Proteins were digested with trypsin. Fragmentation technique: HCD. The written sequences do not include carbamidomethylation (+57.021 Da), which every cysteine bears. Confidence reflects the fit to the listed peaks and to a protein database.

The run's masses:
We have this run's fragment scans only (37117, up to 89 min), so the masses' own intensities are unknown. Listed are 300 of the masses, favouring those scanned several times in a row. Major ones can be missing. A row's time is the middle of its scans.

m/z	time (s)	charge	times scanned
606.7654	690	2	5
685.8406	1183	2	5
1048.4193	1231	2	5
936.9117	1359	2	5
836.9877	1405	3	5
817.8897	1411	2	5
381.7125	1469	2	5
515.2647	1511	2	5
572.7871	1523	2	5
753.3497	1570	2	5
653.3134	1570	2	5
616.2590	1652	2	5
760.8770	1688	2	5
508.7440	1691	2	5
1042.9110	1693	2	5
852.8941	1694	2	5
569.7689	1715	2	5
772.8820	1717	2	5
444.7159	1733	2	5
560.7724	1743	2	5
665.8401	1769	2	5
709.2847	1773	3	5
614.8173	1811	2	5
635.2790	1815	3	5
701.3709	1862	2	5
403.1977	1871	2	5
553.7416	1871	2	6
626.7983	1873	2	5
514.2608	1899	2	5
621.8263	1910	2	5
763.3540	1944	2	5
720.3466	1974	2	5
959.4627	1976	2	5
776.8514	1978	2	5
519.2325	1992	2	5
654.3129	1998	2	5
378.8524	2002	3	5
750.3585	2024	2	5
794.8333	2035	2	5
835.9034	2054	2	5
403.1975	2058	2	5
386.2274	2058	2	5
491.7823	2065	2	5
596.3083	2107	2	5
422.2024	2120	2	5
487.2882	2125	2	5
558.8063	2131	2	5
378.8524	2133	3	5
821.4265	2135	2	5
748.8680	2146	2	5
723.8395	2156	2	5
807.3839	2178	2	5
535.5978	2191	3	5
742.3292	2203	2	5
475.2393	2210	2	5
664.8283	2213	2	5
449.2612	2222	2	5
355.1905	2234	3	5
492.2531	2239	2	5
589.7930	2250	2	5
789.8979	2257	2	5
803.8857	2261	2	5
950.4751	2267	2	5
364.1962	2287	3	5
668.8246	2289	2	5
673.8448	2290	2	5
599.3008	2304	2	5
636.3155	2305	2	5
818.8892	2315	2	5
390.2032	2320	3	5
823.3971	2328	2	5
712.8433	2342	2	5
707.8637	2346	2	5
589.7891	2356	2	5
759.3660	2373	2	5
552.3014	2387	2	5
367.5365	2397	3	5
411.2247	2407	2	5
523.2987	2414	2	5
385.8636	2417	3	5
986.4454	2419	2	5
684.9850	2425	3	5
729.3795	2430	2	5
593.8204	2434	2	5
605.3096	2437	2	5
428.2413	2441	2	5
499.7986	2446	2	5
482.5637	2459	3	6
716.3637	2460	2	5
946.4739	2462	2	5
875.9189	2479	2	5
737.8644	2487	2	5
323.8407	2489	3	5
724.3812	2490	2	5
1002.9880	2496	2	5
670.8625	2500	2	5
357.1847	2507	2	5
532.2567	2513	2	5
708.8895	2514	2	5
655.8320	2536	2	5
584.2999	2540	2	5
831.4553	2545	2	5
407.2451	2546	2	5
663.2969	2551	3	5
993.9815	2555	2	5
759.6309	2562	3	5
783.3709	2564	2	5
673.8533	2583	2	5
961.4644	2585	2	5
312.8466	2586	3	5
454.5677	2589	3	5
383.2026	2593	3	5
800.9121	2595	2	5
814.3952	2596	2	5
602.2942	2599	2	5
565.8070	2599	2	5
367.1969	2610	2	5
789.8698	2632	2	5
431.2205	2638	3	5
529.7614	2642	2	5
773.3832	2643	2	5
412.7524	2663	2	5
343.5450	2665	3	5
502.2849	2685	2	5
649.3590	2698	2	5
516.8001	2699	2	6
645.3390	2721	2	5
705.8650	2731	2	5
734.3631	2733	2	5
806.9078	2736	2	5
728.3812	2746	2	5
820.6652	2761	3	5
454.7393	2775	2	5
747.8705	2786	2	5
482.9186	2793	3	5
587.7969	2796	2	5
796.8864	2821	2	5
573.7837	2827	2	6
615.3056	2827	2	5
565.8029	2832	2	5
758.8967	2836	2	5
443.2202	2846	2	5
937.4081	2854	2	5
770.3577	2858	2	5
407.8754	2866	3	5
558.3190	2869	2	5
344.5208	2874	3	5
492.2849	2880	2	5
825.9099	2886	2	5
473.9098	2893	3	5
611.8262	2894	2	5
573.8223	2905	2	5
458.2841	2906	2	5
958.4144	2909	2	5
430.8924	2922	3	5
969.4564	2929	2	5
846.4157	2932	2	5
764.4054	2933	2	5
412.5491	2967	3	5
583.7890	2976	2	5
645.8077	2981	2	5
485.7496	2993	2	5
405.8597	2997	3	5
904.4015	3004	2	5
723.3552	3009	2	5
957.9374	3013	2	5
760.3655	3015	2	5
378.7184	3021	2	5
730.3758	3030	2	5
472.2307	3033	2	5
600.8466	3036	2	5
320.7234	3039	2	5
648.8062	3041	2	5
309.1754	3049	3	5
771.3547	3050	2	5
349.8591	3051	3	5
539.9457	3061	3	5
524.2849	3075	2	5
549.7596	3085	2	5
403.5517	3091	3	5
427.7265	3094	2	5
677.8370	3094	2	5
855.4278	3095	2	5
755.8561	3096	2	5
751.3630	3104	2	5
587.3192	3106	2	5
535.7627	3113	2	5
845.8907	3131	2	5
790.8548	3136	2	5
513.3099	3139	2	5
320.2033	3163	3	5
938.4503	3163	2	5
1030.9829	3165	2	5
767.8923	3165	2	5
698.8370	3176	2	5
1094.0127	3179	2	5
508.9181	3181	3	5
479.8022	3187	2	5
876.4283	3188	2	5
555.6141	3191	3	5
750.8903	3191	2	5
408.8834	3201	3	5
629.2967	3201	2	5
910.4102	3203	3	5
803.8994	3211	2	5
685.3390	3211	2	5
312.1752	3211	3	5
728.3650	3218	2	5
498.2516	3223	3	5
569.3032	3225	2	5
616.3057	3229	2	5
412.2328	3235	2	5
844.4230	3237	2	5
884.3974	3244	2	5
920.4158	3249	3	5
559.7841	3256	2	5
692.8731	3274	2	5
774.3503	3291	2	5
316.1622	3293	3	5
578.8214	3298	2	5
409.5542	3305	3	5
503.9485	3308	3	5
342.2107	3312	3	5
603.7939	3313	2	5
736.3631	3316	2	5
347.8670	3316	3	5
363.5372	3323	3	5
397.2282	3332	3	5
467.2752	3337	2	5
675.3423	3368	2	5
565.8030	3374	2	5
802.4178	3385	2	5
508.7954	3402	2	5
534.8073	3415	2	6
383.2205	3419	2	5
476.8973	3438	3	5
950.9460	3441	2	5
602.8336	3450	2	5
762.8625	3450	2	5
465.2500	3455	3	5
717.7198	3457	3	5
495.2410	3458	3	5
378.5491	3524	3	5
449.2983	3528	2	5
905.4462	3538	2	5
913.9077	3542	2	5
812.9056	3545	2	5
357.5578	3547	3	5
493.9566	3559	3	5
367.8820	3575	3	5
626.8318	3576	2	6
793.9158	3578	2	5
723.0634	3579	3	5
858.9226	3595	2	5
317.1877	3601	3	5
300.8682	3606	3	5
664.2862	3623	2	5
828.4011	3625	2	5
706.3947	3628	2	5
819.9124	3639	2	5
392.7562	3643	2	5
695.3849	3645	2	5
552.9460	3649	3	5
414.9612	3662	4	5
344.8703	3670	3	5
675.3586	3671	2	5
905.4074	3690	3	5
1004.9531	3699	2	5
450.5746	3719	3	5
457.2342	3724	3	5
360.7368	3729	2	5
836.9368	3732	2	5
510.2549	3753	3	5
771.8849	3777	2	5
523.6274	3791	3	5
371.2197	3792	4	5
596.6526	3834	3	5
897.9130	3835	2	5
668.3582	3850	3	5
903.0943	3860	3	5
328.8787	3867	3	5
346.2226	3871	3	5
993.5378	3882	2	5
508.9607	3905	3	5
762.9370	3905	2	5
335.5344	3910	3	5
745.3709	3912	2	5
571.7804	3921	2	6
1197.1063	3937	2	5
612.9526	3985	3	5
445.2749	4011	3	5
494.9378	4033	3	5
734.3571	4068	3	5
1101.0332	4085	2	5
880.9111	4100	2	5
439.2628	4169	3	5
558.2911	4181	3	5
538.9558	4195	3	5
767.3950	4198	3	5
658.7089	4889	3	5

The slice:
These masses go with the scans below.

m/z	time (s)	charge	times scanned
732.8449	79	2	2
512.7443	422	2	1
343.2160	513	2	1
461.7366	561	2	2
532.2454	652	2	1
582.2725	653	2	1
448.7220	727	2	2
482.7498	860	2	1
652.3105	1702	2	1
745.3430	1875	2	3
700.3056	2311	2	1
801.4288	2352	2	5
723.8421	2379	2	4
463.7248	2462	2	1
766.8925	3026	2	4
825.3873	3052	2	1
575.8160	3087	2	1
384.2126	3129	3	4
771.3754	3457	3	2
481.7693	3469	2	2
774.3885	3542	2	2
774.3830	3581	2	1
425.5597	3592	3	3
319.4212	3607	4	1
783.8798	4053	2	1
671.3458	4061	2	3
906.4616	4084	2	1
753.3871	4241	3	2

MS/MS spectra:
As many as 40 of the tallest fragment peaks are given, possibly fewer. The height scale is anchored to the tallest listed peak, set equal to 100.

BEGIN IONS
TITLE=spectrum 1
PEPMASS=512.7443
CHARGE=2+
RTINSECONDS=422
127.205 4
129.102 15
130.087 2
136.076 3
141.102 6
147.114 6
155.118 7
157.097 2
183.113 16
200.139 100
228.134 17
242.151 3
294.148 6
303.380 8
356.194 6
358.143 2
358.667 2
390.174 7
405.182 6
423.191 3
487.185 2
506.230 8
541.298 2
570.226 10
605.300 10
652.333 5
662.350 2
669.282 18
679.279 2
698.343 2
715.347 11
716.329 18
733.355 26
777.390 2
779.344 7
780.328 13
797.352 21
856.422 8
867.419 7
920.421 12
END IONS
Ranking:
1) NIQVM(+15.99)EM(+15.99)K: 99%
Explained peaks: y1-H2O 129.102, y1-NH3 130.087, y1 147.114, a2 200.139, b2 228.134, int IQ 242.151, y2 294.148, b3 356.194, y6-H2O^2 390.174, y3-H2O 405.182, y3 423.191, y4-CH4SO 506.230, y4 570.226, y5-CH4SO 605.300, y6-CH4SO 733.355, y6-H2O 779.344, y6-NH3 780.328, y6 797.352

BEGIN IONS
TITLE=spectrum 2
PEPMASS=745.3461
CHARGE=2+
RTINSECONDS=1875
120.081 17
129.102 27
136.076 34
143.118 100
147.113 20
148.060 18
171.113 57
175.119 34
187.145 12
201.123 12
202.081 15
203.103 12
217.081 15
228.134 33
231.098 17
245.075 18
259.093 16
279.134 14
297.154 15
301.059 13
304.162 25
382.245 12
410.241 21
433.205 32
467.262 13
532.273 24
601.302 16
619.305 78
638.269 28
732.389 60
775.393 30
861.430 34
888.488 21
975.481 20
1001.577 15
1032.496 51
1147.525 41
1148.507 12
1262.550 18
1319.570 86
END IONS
Ranking:
1) AVGDDGNELSVEER: 99%
Explained peaks: a2 143.118, b2 171.113, y1 175.119, int LS 201.123, b3 228.134, int EE-CO 231.098, int EE 259.093, y2 304.162, y3 433.205, y4 532.273, y5 619.305, y6 732.389, y7 861.430, y8 975.481, y9 1032.496, y10 1147.525, y11 1262.550, y12 1319.570

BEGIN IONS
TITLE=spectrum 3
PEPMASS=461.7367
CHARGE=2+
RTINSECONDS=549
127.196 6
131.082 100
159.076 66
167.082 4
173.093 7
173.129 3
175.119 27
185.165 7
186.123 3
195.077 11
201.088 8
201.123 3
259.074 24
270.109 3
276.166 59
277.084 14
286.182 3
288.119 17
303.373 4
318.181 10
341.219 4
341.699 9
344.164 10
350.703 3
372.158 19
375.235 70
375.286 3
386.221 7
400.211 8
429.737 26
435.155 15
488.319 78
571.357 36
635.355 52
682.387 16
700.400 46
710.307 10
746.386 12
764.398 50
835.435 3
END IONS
Ranking:
1) SAEM(+15.99)IVTR: 99%
Explained peaks: a2 131.082, b2 159.076, int AE-CO 173.093, int VT-CO 173.129, y1 175.119, int AE 201.088, int VT 201.123, int EM(+15.99)-H2O 259.074, b3-H2O 270.109, y2 276.166, int EM(+15.99) 277.084, y5-CH4SO^2 286.182, b3 288.119, y5^2 318.181, y3 375.235, prec-CH4SO^2 429.737, b4 435.155, y4 488.319, y5-CH4SO 571.357, y5 635.355, y6-CH4SO 700.400, y6-H2O 746.386, y6 764.398, y7 835.435

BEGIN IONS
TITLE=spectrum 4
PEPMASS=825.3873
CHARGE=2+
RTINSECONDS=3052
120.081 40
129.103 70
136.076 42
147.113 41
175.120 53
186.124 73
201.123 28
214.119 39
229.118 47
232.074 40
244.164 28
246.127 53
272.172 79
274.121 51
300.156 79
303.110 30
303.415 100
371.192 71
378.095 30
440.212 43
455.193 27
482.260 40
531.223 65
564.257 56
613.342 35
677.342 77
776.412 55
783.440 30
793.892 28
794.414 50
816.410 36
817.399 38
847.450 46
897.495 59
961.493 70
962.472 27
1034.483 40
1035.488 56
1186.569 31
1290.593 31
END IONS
Ranking:
1) NVMDEVN(+0.98)AVLNQM(+15.99)R: 55%
2) NVMDEVNAVLNQM(+15.99)R with an M+1 precursor: 20%
3) N(+0.98)VMDEVNAVLNQM(+15.99)R: 10%
Explained peaks (top candidate): y1 175.120, a2 186.124, b2 214.119, y4 564.257, y5-CH4SO 613.342, y5 677.342, y6 776.412, y7 847.450, y8 962.472

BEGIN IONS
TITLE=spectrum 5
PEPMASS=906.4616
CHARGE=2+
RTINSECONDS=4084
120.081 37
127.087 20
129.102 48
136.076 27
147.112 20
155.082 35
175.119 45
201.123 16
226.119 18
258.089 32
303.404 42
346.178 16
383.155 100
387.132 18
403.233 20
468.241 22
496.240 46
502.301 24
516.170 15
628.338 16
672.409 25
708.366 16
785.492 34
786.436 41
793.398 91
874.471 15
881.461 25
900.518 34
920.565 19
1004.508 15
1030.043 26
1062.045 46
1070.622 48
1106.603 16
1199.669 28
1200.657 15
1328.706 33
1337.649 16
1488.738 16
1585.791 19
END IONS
Ranking:
1) GPAPCEEGLDLGIVIDR with an M+1 precursor: 99%
Explained peaks: a2 127.087, b2 155.082, y1 175.119, b3 226.119, int PC 258.089, int PCE 387.132, y3 403.233, y4 502.301, y6 672.409, y7 785.492, y14^2 793.398, y8 900.518, y10 1070.622, y11 1199.669, y12 1328.706, y13 1488.738, y14 1585.791

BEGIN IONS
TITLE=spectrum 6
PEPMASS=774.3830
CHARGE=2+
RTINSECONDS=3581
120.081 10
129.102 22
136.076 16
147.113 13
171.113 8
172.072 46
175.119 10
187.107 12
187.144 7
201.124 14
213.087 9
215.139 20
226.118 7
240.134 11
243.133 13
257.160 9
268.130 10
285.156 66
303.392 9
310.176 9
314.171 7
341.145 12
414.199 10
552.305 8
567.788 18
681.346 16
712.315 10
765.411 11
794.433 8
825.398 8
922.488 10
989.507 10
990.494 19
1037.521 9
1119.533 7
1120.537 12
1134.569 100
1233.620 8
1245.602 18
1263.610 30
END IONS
Ranking:
1) NGIEPDQIEELYK: 99%
Explained peaks: y1-H2O 129.102, imm(Y) 136.076, y1 147.113, int GI 171.113, b2 172.072, int PD 213.087, int IE-CO 215.139, int IE 243.133, a3 257.160, b3-NH3 268.130, b3 285.156, y2 310.176, int PDQ 341.145, b4 414.199, y4 552.305, y9^2 567.788, y5 681.346, int PDQIEE 712.315, y6 794.433, y7 922.488, y8 1037.521, y9 1134.569, y10-H2O 1245.602, y10 1263.610

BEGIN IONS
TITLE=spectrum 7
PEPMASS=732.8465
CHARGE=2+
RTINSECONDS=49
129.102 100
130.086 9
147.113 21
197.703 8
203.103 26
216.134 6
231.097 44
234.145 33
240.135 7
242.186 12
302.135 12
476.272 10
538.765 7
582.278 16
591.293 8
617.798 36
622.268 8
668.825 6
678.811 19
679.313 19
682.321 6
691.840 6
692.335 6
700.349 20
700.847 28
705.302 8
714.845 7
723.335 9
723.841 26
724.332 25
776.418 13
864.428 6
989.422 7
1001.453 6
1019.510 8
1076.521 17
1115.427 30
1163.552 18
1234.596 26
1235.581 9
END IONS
Ranking:
1) TEASGNEGKDLESK: 99%
Explained peaks: y1-H2O 129.102, y1-NH3 130.086, y1 147.113, a2 203.103, y2-H2O 216.134, b2 231.097, y2 234.145, b3 302.135, y4 476.272, y10^2 538.765, y11^2 582.278, y5 591.293, y12^2 617.798, y13^2 682.321, prec-H2O^2 723.841, prec-NH3^2 724.332, y7 776.418, b10 989.422, y9 1019.510, y10 1076.521, y11 1163.552, y12 1234.596

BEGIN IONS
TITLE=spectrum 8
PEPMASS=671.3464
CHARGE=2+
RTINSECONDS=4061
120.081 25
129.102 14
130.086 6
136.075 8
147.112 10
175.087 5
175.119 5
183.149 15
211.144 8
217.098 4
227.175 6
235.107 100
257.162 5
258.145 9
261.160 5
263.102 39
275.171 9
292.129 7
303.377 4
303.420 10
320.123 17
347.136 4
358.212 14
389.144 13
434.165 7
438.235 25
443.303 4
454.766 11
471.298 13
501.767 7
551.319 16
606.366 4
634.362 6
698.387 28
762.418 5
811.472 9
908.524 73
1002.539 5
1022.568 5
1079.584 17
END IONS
Ranking:
1) DFGNPIFLYQK: 99%
Explained peaks: imm(F) 120.081, y1-H2O 129.102, y1-NH3 130.086, imm(Y) 136.075, y1 147.112, int PI-CO 183.149, int PI 211.144, a2 235.107, y2-H2O 257.162, y2-NH3 258.145, int IF 261.160, b2 263.102, y2 275.171, a3 292.129, b3 320.123, int PIF 358.212, b4 434.165, y3 438.235, y7^2 454.766, int PIFL 471.298, y4 551.319, int PIFLY 634.362, y5 698.387, int PIFLYQ 762.418, y6 811.472, y7 908.524, y8 1022.568, y9 1079.584

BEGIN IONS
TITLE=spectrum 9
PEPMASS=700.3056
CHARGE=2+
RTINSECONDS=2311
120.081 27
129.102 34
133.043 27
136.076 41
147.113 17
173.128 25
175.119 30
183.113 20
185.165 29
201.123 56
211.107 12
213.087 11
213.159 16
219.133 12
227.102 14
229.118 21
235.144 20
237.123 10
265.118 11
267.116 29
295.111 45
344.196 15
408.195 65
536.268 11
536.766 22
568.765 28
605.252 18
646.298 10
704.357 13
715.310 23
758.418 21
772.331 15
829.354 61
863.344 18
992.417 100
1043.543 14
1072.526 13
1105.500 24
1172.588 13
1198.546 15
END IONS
Ranking: unassigned

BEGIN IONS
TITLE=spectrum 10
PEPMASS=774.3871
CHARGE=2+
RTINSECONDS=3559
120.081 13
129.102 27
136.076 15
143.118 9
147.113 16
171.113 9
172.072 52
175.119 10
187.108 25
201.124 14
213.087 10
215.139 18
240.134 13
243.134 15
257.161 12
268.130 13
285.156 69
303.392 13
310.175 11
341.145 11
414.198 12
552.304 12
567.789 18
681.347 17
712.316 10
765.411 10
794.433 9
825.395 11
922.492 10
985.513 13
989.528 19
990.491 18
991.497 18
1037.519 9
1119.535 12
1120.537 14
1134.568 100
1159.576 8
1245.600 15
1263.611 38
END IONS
Same precursor as scan 6 and at about the same time. The peaks in common include scan 6's y4, y5, y6, y7, y8, y9, y9^2 and y10.
Ranking:
1) NGIEPDQIEELYK: 99%
Explained peaks: y1-H2O 129.102, imm(Y) 136.076, int GI-CO 143.118, y1 147.113, int GI 171.113, b2 172.072, int PD 213.087, int IE-CO 215.139, int IE 243.134, a3 257.161, b3-NH3 268.130, b3 285.156, y2 310.175, int PDQ 341.145, b4 414.198, y4 552.304, y9^2 567.789, y5 681.347, int PDQIEE 712.316, y6 794.433, y7 922.492, y8 1037.519, y9 1134.568, y10-H2O 1245.600, y10 1263.611

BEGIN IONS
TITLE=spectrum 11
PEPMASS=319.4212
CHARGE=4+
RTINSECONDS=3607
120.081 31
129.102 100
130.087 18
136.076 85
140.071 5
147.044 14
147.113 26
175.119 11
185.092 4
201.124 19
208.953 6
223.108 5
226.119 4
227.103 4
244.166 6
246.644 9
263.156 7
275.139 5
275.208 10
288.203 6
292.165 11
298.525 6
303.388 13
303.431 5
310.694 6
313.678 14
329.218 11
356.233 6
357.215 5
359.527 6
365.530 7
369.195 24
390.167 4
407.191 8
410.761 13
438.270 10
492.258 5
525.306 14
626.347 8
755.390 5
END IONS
Ranking:
1) YKDLETSYKK: 99%
Explained peaks: y1-H2O 129.102, y1-NH3 130.087, imm(Y) 136.076, y1 147.113, y4^2 263.156, b2-NH3 275.139, y2 275.208, b2 292.165, y5^2 313.678, int KDL 357.215, y6-H2O^2 369.195, b3-NH3 390.167, b3 407.191, y3 438.270, y8^2 492.258, y4 525.306, y5 626.347, y6 755.390

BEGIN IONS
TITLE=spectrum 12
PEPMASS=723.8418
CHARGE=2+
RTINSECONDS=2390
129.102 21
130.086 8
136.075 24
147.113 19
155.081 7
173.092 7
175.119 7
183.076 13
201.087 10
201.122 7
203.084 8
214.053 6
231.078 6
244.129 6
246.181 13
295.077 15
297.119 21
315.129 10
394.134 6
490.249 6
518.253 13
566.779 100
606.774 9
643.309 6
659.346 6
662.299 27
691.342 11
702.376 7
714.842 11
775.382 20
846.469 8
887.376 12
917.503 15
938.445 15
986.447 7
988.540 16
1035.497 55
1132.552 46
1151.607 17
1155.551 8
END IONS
Ranking:
1) EANPPYIGDDEVK: 99%
Explained peaks: y1-H2O 129.102, y1-NH3 130.086, imm(Y) 136.075, y1 147.113, a2 173.092, b2-H2O 183.076, b2 201.087, y2 246.181, b3-H2O 297.119, b3 315.129, y4 490.249, y9^2 518.253, y10^2 566.779, int PPYIGD 643.309, y6 662.299, y7 775.382, y8 938.445, y9 1035.497, y10 1132.552

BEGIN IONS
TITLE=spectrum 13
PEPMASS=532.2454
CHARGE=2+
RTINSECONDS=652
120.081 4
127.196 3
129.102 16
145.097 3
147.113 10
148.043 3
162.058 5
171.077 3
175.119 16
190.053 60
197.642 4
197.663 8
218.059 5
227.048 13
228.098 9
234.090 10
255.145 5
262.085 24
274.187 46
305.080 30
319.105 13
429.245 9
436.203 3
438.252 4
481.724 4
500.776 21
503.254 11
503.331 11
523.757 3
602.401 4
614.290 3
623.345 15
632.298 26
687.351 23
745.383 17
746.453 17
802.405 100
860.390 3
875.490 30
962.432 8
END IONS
Ranking:
1) TCGLENDVR: 99%
Explained peaks: y1 175.119, int CG 218.059, a2 234.090, b2 262.085, y2 274.187, b3 319.105, y8^2 481.724, y4 503.254, y5-H2O 614.290, y5 632.298, y6 745.383, y7 802.405, y8 962.432

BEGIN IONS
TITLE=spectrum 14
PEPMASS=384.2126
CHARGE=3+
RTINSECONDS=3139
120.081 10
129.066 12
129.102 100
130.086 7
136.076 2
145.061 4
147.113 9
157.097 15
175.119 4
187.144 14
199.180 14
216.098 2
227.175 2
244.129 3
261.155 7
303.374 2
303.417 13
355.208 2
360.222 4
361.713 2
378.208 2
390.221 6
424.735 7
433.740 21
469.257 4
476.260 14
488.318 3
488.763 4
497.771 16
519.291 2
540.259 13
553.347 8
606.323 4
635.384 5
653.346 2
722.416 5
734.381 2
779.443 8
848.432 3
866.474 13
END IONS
Ranking:
1) GVGASGSFKVNK: 99%
Explained peaks: imm(F) 120.081, int GA 129.066, a2 129.102, y1-NH3 130.086, int SG 145.061, y1 147.113, b2 157.097, int GAS 216.098, y2-NH3 244.129, y2 261.155, y3 360.222, y6^2 361.713, prec-H2O^3 378.208, y7^2 390.221, y8-H2O^2 424.735, y8^2 433.740, y9^2 469.257, y4 488.318, y10-H2O^2 488.763, y10^2 497.771, y5 635.384, y6 722.416, y7 779.443, y8 866.474

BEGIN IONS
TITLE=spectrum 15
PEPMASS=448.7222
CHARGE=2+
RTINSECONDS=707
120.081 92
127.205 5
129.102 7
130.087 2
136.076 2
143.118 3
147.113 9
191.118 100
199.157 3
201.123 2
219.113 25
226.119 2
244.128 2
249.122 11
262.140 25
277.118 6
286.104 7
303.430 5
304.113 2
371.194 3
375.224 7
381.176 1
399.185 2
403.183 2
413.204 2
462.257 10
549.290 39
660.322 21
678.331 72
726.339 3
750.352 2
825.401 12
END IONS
Ranking:
1) AFESSIDK: 99%
Explained peaks: imm(F) 120.081, y1-H2O 129.102, y1-NH3 130.087, y1 147.113, a2 191.118, int SI 201.123, b2 219.113, y2-H2O 244.128, int FE-CO 249.122, y2 262.140, int FE 277.118, int ESS-H2O 286.104, int ESS 304.113, y3 375.224, int SSID 403.183, y7^2 413.204, y4 462.257, y5 549.290, y6-H2O 660.322, y6 678.331, y7 825.401

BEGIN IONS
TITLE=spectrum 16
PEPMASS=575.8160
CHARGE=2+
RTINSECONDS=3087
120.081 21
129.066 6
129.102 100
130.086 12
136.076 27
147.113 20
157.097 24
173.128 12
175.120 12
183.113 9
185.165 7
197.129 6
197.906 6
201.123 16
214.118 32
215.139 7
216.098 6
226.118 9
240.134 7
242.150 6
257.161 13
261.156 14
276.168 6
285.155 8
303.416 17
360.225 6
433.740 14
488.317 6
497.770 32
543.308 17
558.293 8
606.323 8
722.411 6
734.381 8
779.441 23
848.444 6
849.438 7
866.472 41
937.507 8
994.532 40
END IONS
The same neutral mass as scan 14, in a different charge state. Shared peaks include that scan's y1, y2, y3, y4, y7, y8, y8^2 and y10^2.
Ranking:
1) GVGASGSFKVNK: 99%
Explained peaks: imm(F) 120.081, int GA 129.066, a2 129.102, y1-NH3 130.086, y1 147.113, b2 157.097, b3 214.118, int GAS 216.098, a4 257.161, y2 261.156, b4 285.155, y3 360.225, y8^2 433.740, y4 488.317, y10^2 497.770, y7 779.441, y8 866.472, y9 937.507, y10 994.532

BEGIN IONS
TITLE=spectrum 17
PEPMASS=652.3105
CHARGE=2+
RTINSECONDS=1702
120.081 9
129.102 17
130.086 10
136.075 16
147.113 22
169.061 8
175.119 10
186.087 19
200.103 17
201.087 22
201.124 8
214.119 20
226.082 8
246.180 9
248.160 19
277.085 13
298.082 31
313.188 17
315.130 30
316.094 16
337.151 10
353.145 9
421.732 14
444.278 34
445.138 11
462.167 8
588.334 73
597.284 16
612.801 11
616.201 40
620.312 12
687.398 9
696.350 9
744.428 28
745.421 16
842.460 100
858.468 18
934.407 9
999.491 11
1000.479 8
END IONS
Ranking:
1) ANEM(+15.99)PGDEVVVK: 99%
Explained peaks: y1-H2O 129.102, y1-NH3 130.086, y1 147.113, b2-NH3 169.061, b2 186.087, y2 246.180, b3 315.130, y8^2 421.732, b4-NH3 445.138, b4 462.167, int PGDEVV 597.284, prec-CH4SO^2 620.312, y8 842.460

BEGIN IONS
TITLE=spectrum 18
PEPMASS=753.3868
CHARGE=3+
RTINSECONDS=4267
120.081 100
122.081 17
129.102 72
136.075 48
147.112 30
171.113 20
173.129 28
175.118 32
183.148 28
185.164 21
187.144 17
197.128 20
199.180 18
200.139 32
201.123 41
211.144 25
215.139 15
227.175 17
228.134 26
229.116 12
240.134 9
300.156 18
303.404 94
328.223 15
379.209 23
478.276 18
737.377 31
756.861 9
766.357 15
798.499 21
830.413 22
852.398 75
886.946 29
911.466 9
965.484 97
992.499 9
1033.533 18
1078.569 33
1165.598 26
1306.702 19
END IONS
Ranking: unidentified
A peptide near this m/z would explain some peaks: LGGNSLLDCVVFGR, 2+, precursor 753.89. Ions: b2 171.113, y1 175.118, b3 228.134, y3 379.209, y4 478.276, y6 737.377, y7 852.398, y8 965.484, y9 1078.569, y10 1165.598

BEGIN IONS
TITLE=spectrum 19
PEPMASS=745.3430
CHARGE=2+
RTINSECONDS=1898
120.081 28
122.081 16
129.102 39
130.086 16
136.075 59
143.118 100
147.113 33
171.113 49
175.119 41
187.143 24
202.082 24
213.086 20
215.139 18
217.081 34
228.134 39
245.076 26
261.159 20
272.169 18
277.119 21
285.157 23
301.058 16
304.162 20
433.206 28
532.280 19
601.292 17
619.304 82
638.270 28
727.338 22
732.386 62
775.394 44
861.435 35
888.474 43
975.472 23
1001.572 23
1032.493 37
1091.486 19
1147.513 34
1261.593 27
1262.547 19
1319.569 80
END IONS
The same precursor as scan 2 and at about the same time. Recurring here: that scan's y5, y6, y7, y8, y9, y10, y11 and y12.
Ranking:
1) AVGDDGNELSVEER: 99%
Explained peaks: a2 143.118, b2 171.113, y1 175.119, b3 228.134, y2 304.162, y3 433.206, y5-H2O 601.292, y5 619.304, y6 732.386, y7 861.435, y8 975.472, y9 1032.493, y10 1147.513, y11 1262.547, y12 1319.569

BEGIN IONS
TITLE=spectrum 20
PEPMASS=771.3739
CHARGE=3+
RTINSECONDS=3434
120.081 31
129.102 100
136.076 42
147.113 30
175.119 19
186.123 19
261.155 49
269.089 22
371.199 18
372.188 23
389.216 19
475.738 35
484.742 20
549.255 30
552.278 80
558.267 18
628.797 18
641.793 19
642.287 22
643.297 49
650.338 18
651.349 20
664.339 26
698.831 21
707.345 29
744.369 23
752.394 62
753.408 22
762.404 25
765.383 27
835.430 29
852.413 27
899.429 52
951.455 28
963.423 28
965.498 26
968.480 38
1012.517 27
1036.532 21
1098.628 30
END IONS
Ranking:
1) QEGRPITADM(+15.99)ANLM(+15.99)TVYQNK: 99%
Explained peaks: y1-H2O 129.102, imm(Y) 136.076, y1 147.113, y2 261.155, y3-NH3 372.188, y3 389.216, b9-H2O^2 475.738, b9^2 484.742, b10-H2O^2 549.255, y4 552.278, b10^2 558.267, b12-H2O^2 641.793, b12-NH3^2 642.287, y5 651.349, b6-NH3 664.339, b13-NH3^2 698.831, b13^2 707.345, y6 752.394, y7-CH4SO 835.430, y7 899.429, b9-NH3 951.455, b9 968.480, y8 1012.517

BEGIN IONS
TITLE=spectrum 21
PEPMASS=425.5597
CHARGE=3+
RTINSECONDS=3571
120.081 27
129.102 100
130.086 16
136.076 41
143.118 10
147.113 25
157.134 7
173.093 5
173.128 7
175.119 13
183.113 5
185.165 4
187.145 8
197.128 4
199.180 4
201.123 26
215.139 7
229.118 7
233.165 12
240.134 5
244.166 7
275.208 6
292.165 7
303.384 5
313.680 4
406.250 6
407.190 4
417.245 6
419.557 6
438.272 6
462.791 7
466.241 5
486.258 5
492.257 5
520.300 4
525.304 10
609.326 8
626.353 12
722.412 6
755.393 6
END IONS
The same neutral mass as scan 11, in a different charge state. Recurring here: scan 11's y1, y2, y3, y4, y5, y5^2, y6 and y8^2.
Ranking:
1) YKDLETSYKK: 99%
Explained peaks: y1-H2O 129.102, y1-NH3 130.086, imm(Y) 136.076, y1 147.113, y2 275.208, b2 292.165, y5^2 313.680, b3 407.190, prec-H2O^3 419.557, y3 438.272, int KDLE 486.258, y8^2 492.257, y4 525.304, y5-NH3 609.326, y5 626.353, y6 755.393

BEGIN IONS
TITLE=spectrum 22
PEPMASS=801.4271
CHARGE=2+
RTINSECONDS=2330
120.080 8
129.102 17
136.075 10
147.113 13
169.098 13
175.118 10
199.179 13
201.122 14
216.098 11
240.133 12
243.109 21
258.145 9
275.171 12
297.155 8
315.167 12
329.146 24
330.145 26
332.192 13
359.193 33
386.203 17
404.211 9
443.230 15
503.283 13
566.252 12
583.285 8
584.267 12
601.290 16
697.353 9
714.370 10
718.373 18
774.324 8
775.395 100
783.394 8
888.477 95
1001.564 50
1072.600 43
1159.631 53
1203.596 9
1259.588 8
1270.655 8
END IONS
Ranking:
1) LSNQSAIIGSQVEQK: 99%
Explained peaks: y1-H2O 129.102, y1 147.113, b2 201.122, int QS 216.098, int NQ 243.109, y2-NH3 258.145, y2 275.171, b3-H2O 297.155, b3 315.167, y3-H2O 386.203, y3 404.211, b4 443.230, y4 503.283, b6-H2O 583.285, b6-NH3 584.267, b6 601.290, b7-NH3 697.353, b7 714.370, y6 718.373, y7 775.395, y8 888.477, y9 1001.564, y10 1072.600, y11 1159.631, y12-NH3 1270.655

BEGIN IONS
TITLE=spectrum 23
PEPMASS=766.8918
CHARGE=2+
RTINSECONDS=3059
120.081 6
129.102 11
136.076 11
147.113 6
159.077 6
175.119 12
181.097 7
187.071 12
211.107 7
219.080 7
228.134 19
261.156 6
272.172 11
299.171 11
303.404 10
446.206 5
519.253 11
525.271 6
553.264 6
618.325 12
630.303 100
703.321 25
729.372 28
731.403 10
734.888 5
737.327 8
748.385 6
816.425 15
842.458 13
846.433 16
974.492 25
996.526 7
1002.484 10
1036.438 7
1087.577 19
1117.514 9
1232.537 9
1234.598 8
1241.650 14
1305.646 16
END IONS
Ranking:
1) VQAM(+15.99)IQDIVEQSR: 99%
Explained peaks: y1 175.119, b2-NH3 211.107, b2 228.134, b3 299.171, b4 446.206, y4 519.253, y5 618.325, y6 731.403, prec-CH4SO^2 734.888, y7 846.433, y8 974.492, b9-H2O 996.526, y9 1087.577, y11-CH4SO 1241.650, y11 1305.646
Probable second peptide in the scan: GELDDCIVPCTPR, 2+, precursor 766.35. Ions: b2 187.071, y2 272.172, y5 630.303, y6 729.372, y7 842.458, y8 1002.484, y9 1117.514, y10 1232.537

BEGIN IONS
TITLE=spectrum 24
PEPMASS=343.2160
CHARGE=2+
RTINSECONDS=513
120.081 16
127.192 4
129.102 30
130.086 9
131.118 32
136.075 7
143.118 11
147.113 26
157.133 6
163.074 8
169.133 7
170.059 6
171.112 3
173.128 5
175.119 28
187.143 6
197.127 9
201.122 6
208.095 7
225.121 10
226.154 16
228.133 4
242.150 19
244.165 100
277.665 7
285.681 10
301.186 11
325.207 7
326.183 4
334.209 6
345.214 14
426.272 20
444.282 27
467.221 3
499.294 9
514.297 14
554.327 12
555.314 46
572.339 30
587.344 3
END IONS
Ranking: no confident match

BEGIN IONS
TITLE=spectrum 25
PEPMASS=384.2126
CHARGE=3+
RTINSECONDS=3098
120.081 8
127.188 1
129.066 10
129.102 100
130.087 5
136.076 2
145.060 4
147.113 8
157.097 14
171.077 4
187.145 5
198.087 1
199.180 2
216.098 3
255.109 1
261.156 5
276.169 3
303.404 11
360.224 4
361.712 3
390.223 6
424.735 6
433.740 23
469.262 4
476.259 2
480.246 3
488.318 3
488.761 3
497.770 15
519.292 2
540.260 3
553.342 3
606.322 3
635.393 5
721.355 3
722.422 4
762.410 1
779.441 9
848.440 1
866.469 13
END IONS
Same precursor as scan 14. Recurring here: that scan's y6, y6^2, y7, y7^2, y8, y8^2, y9^2 and y10^2.
Ranking:
1) GVGASGSFKVNK: 99%
Explained peaks: imm(F) 120.081, int GA 129.066, a2 129.102, y1-NH3 130.087, int SG 145.060, y1 147.113, b2 157.097, int GAS-H2O 198.087, int GAS 216.098, y2 261.156, int FK 276.169, y3 360.224, y6^2 361.712, y7^2 390.223, y8-H2O^2 424.735, y8^2 433.740, y9^2 469.262, y4 488.318, y10-H2O^2 488.761, y10^2 497.770, y5 635.393, y6 722.422, y7-NH3 762.410, y7 779.441, y8 866.469

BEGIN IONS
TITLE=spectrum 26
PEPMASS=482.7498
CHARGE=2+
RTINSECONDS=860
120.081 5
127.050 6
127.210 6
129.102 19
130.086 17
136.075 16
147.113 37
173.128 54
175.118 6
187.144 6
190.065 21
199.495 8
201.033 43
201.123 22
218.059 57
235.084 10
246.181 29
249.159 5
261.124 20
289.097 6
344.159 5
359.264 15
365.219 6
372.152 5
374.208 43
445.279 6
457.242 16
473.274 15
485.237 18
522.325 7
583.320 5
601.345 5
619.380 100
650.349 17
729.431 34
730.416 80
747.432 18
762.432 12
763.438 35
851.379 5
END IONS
Ranking:
1) GCQPYLVK: 99%
Explained peaks: y1-H2O 129.102, y1-NH3 130.086, imm(Y) 136.075, y1 147.113, a2 190.065, b2 218.059, y2 246.181, int PY 261.124, int CQ 289.097, y3 359.264, int PYL 374.208, int PYLV 473.274, y4 522.325, y5 619.380, y6-NH3 730.416, y6 747.432

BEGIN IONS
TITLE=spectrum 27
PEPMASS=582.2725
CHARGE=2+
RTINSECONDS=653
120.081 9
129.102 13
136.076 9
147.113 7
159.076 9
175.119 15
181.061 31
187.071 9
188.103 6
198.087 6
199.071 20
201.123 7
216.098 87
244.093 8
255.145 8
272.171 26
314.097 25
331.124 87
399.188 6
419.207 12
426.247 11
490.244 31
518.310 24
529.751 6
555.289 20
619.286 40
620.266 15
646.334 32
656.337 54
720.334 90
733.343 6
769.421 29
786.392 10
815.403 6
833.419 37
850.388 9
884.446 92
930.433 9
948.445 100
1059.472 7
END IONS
Ranking:
1) SQDLTEAM(+15.99)PR: 99%
Explained peaks: y1 175.119, a2 188.103, b2-H2O 198.087, b2-NH3 199.071, b2 216.098, int QD 244.093, y2-NH3 255.145, y2 272.171, b3-NH3 314.097, b3 331.124, y3 419.207, y4-CH4SO 426.247, y4 490.244, y9-H2O^2 529.751, y5-CH4SO 555.289, y5 619.286, y6-CH4SO 656.337, y6 720.334, y7-CH4SO 769.421, y7-H2O 815.403, y7 833.419, y8-CH4SO 884.446, y8-H2O 930.433, y8 948.445, y9-NH3 1059.472

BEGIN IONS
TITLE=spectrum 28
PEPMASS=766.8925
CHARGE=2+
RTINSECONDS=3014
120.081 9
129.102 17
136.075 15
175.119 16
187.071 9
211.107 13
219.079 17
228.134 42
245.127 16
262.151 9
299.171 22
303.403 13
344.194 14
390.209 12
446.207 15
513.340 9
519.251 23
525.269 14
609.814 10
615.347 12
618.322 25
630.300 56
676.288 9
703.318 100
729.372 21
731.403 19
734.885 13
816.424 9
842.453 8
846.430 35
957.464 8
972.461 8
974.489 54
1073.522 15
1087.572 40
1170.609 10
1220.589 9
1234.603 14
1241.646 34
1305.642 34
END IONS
Same precursor as scan 23. Recurring here: that scan's y1, y4, y5, y6, y7, y8, y9 and y11.
Ranking:
1) VQAM(+15.99)IQDIVEQSR: 99%
Explained peaks: y1 175.119, b2-NH3 211.107, int AM(+15.99) 219.079, b2 228.134, y2-NH3 245.127, y2 262.151, b3 299.171, y3 390.209, b4 446.207, y4 519.251, y5 618.322, y6 731.403, prec-CH4SO^2 734.885, y7 846.430, y8-NH3 957.464, y8 974.489, y9 1087.572, y10-CH4SO 1170.609, y10 1234.603, y11-CH4SO 1241.646, y11 1305.642

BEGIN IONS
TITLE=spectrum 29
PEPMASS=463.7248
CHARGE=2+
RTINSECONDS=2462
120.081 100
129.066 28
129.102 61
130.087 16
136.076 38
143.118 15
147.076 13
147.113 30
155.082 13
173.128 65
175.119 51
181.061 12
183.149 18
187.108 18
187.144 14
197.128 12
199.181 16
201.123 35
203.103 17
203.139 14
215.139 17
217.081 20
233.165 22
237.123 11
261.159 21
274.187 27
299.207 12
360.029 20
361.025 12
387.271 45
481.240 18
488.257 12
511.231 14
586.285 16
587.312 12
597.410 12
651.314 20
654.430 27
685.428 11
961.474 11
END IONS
Ranking:
1) AGFDM(+15.99)LTR: 90%
Explained peaks: imm(F) 120.081, b2 129.066, y1 175.119, y5-CH4SO 587.312, y5 651.314

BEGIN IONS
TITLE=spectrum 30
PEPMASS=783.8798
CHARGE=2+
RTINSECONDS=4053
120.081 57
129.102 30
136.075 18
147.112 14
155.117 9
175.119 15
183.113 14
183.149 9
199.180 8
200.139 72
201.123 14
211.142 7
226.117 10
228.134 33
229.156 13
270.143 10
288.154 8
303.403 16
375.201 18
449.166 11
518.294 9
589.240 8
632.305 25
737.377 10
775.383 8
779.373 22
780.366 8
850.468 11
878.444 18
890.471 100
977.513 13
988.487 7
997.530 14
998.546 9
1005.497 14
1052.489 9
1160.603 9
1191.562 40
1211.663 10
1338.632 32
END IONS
Ranking: unassigned
A peptide near this m/z would explain some peaks: NIFGEDPQFTIER, 2+, precursor 783.38. Ions: y1 175.119, b2 228.134, b3 375.201, y4 518.294, y7 890.471, y8 1005.497, y10 1191.562, y11 1338.632

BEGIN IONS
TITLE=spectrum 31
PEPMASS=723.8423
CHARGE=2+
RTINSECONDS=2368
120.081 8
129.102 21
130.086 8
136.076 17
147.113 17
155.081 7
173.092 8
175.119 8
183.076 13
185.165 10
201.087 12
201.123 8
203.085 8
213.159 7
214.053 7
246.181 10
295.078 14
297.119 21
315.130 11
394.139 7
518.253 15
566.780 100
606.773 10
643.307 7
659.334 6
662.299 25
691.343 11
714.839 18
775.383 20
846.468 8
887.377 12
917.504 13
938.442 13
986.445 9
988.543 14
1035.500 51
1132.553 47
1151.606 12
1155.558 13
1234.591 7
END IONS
The same precursor as scan 12 and at about the same time. The peaks in common include that scan's y2, y6, y7, y8, y9, y9^2, y10 and y10^2.
Ranking:
1) EANPPYIGDDEVK: 99%
Explained peaks: y1-H2O 129.102, y1-NH3 130.086, imm(Y) 136.076, y1 147.113, a2 173.092, b2-H2O 183.076, b2 201.087, y2 246.181, b3-H2O 297.119, b3 315.130, y9^2 518.253, y10^2 566.780, int PPYIGD 643.307, y6 662.299, prec-H2O^2 714.839, y7 775.383, y8 938.442, y9 1035.500, y10 1132.553

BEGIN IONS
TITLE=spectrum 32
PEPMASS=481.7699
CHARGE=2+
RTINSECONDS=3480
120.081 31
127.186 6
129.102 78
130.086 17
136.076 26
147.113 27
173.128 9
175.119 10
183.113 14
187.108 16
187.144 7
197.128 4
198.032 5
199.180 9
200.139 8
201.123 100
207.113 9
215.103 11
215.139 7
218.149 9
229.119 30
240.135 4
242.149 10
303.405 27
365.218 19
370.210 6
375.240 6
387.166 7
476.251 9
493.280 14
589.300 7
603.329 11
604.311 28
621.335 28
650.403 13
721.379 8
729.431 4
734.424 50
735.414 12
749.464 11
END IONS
Ranking:
1) DLIQQFAK: 99%
Explained peaks: imm(F) 120.081, y1-H2O 129.102, y1-NH3 130.086, y1 147.113, y2-H2O 200.139, a2 201.123, y2 218.149, b2 229.119, int IQ 242.149, y3 365.218, int IQQ 370.210, y4-NH3 476.251, y4 493.280, y5-NH3 604.311, y5 621.335, y6 734.424

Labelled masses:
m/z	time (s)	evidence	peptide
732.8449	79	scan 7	TEASGNEGKDLESK
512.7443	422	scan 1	NIQVM(+15.99)EM(+15.99)K
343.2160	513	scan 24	no label
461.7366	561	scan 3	SAEM(+15.99)IVTR
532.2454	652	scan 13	TCGLENDVR
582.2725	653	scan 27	SQDLTEAM(+15.99)PR
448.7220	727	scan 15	AFESSIDK
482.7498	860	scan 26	GCQPYLVK
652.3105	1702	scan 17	ANEM(+15.99)PGDEVVVK
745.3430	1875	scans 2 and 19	AVGDDGNELSVEER
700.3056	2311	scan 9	no label
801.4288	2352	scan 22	LSNQSAIIGSQVEQK
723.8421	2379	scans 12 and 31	EANPPYIGDDEVK
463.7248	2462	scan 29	AGFDM(+15.99)LTR
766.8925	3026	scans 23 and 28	VQAM(+15.99)IQDIVEQSR
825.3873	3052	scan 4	NVMDEVN(+0.98)AVLNQM(+15.99)R (uncertain)
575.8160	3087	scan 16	GVGASGSFKVNK
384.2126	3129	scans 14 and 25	GVGASGSFKVNK
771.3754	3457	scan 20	QEGRPITADM(+15.99)ANLM(+15.99)TVYQNK
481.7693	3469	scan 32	DLIQQFAK
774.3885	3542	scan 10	NGIEPDQIEELYK
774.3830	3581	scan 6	NGIEPDQIEELYK
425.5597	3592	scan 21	YKDLETSYKK
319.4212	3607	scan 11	YKDLETSYKK
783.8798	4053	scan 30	no label
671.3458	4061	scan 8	DFGNPIFLYQK
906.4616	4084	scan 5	GPAPCEEGLDLGIVIDR with an M+1 precursor
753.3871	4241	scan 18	no label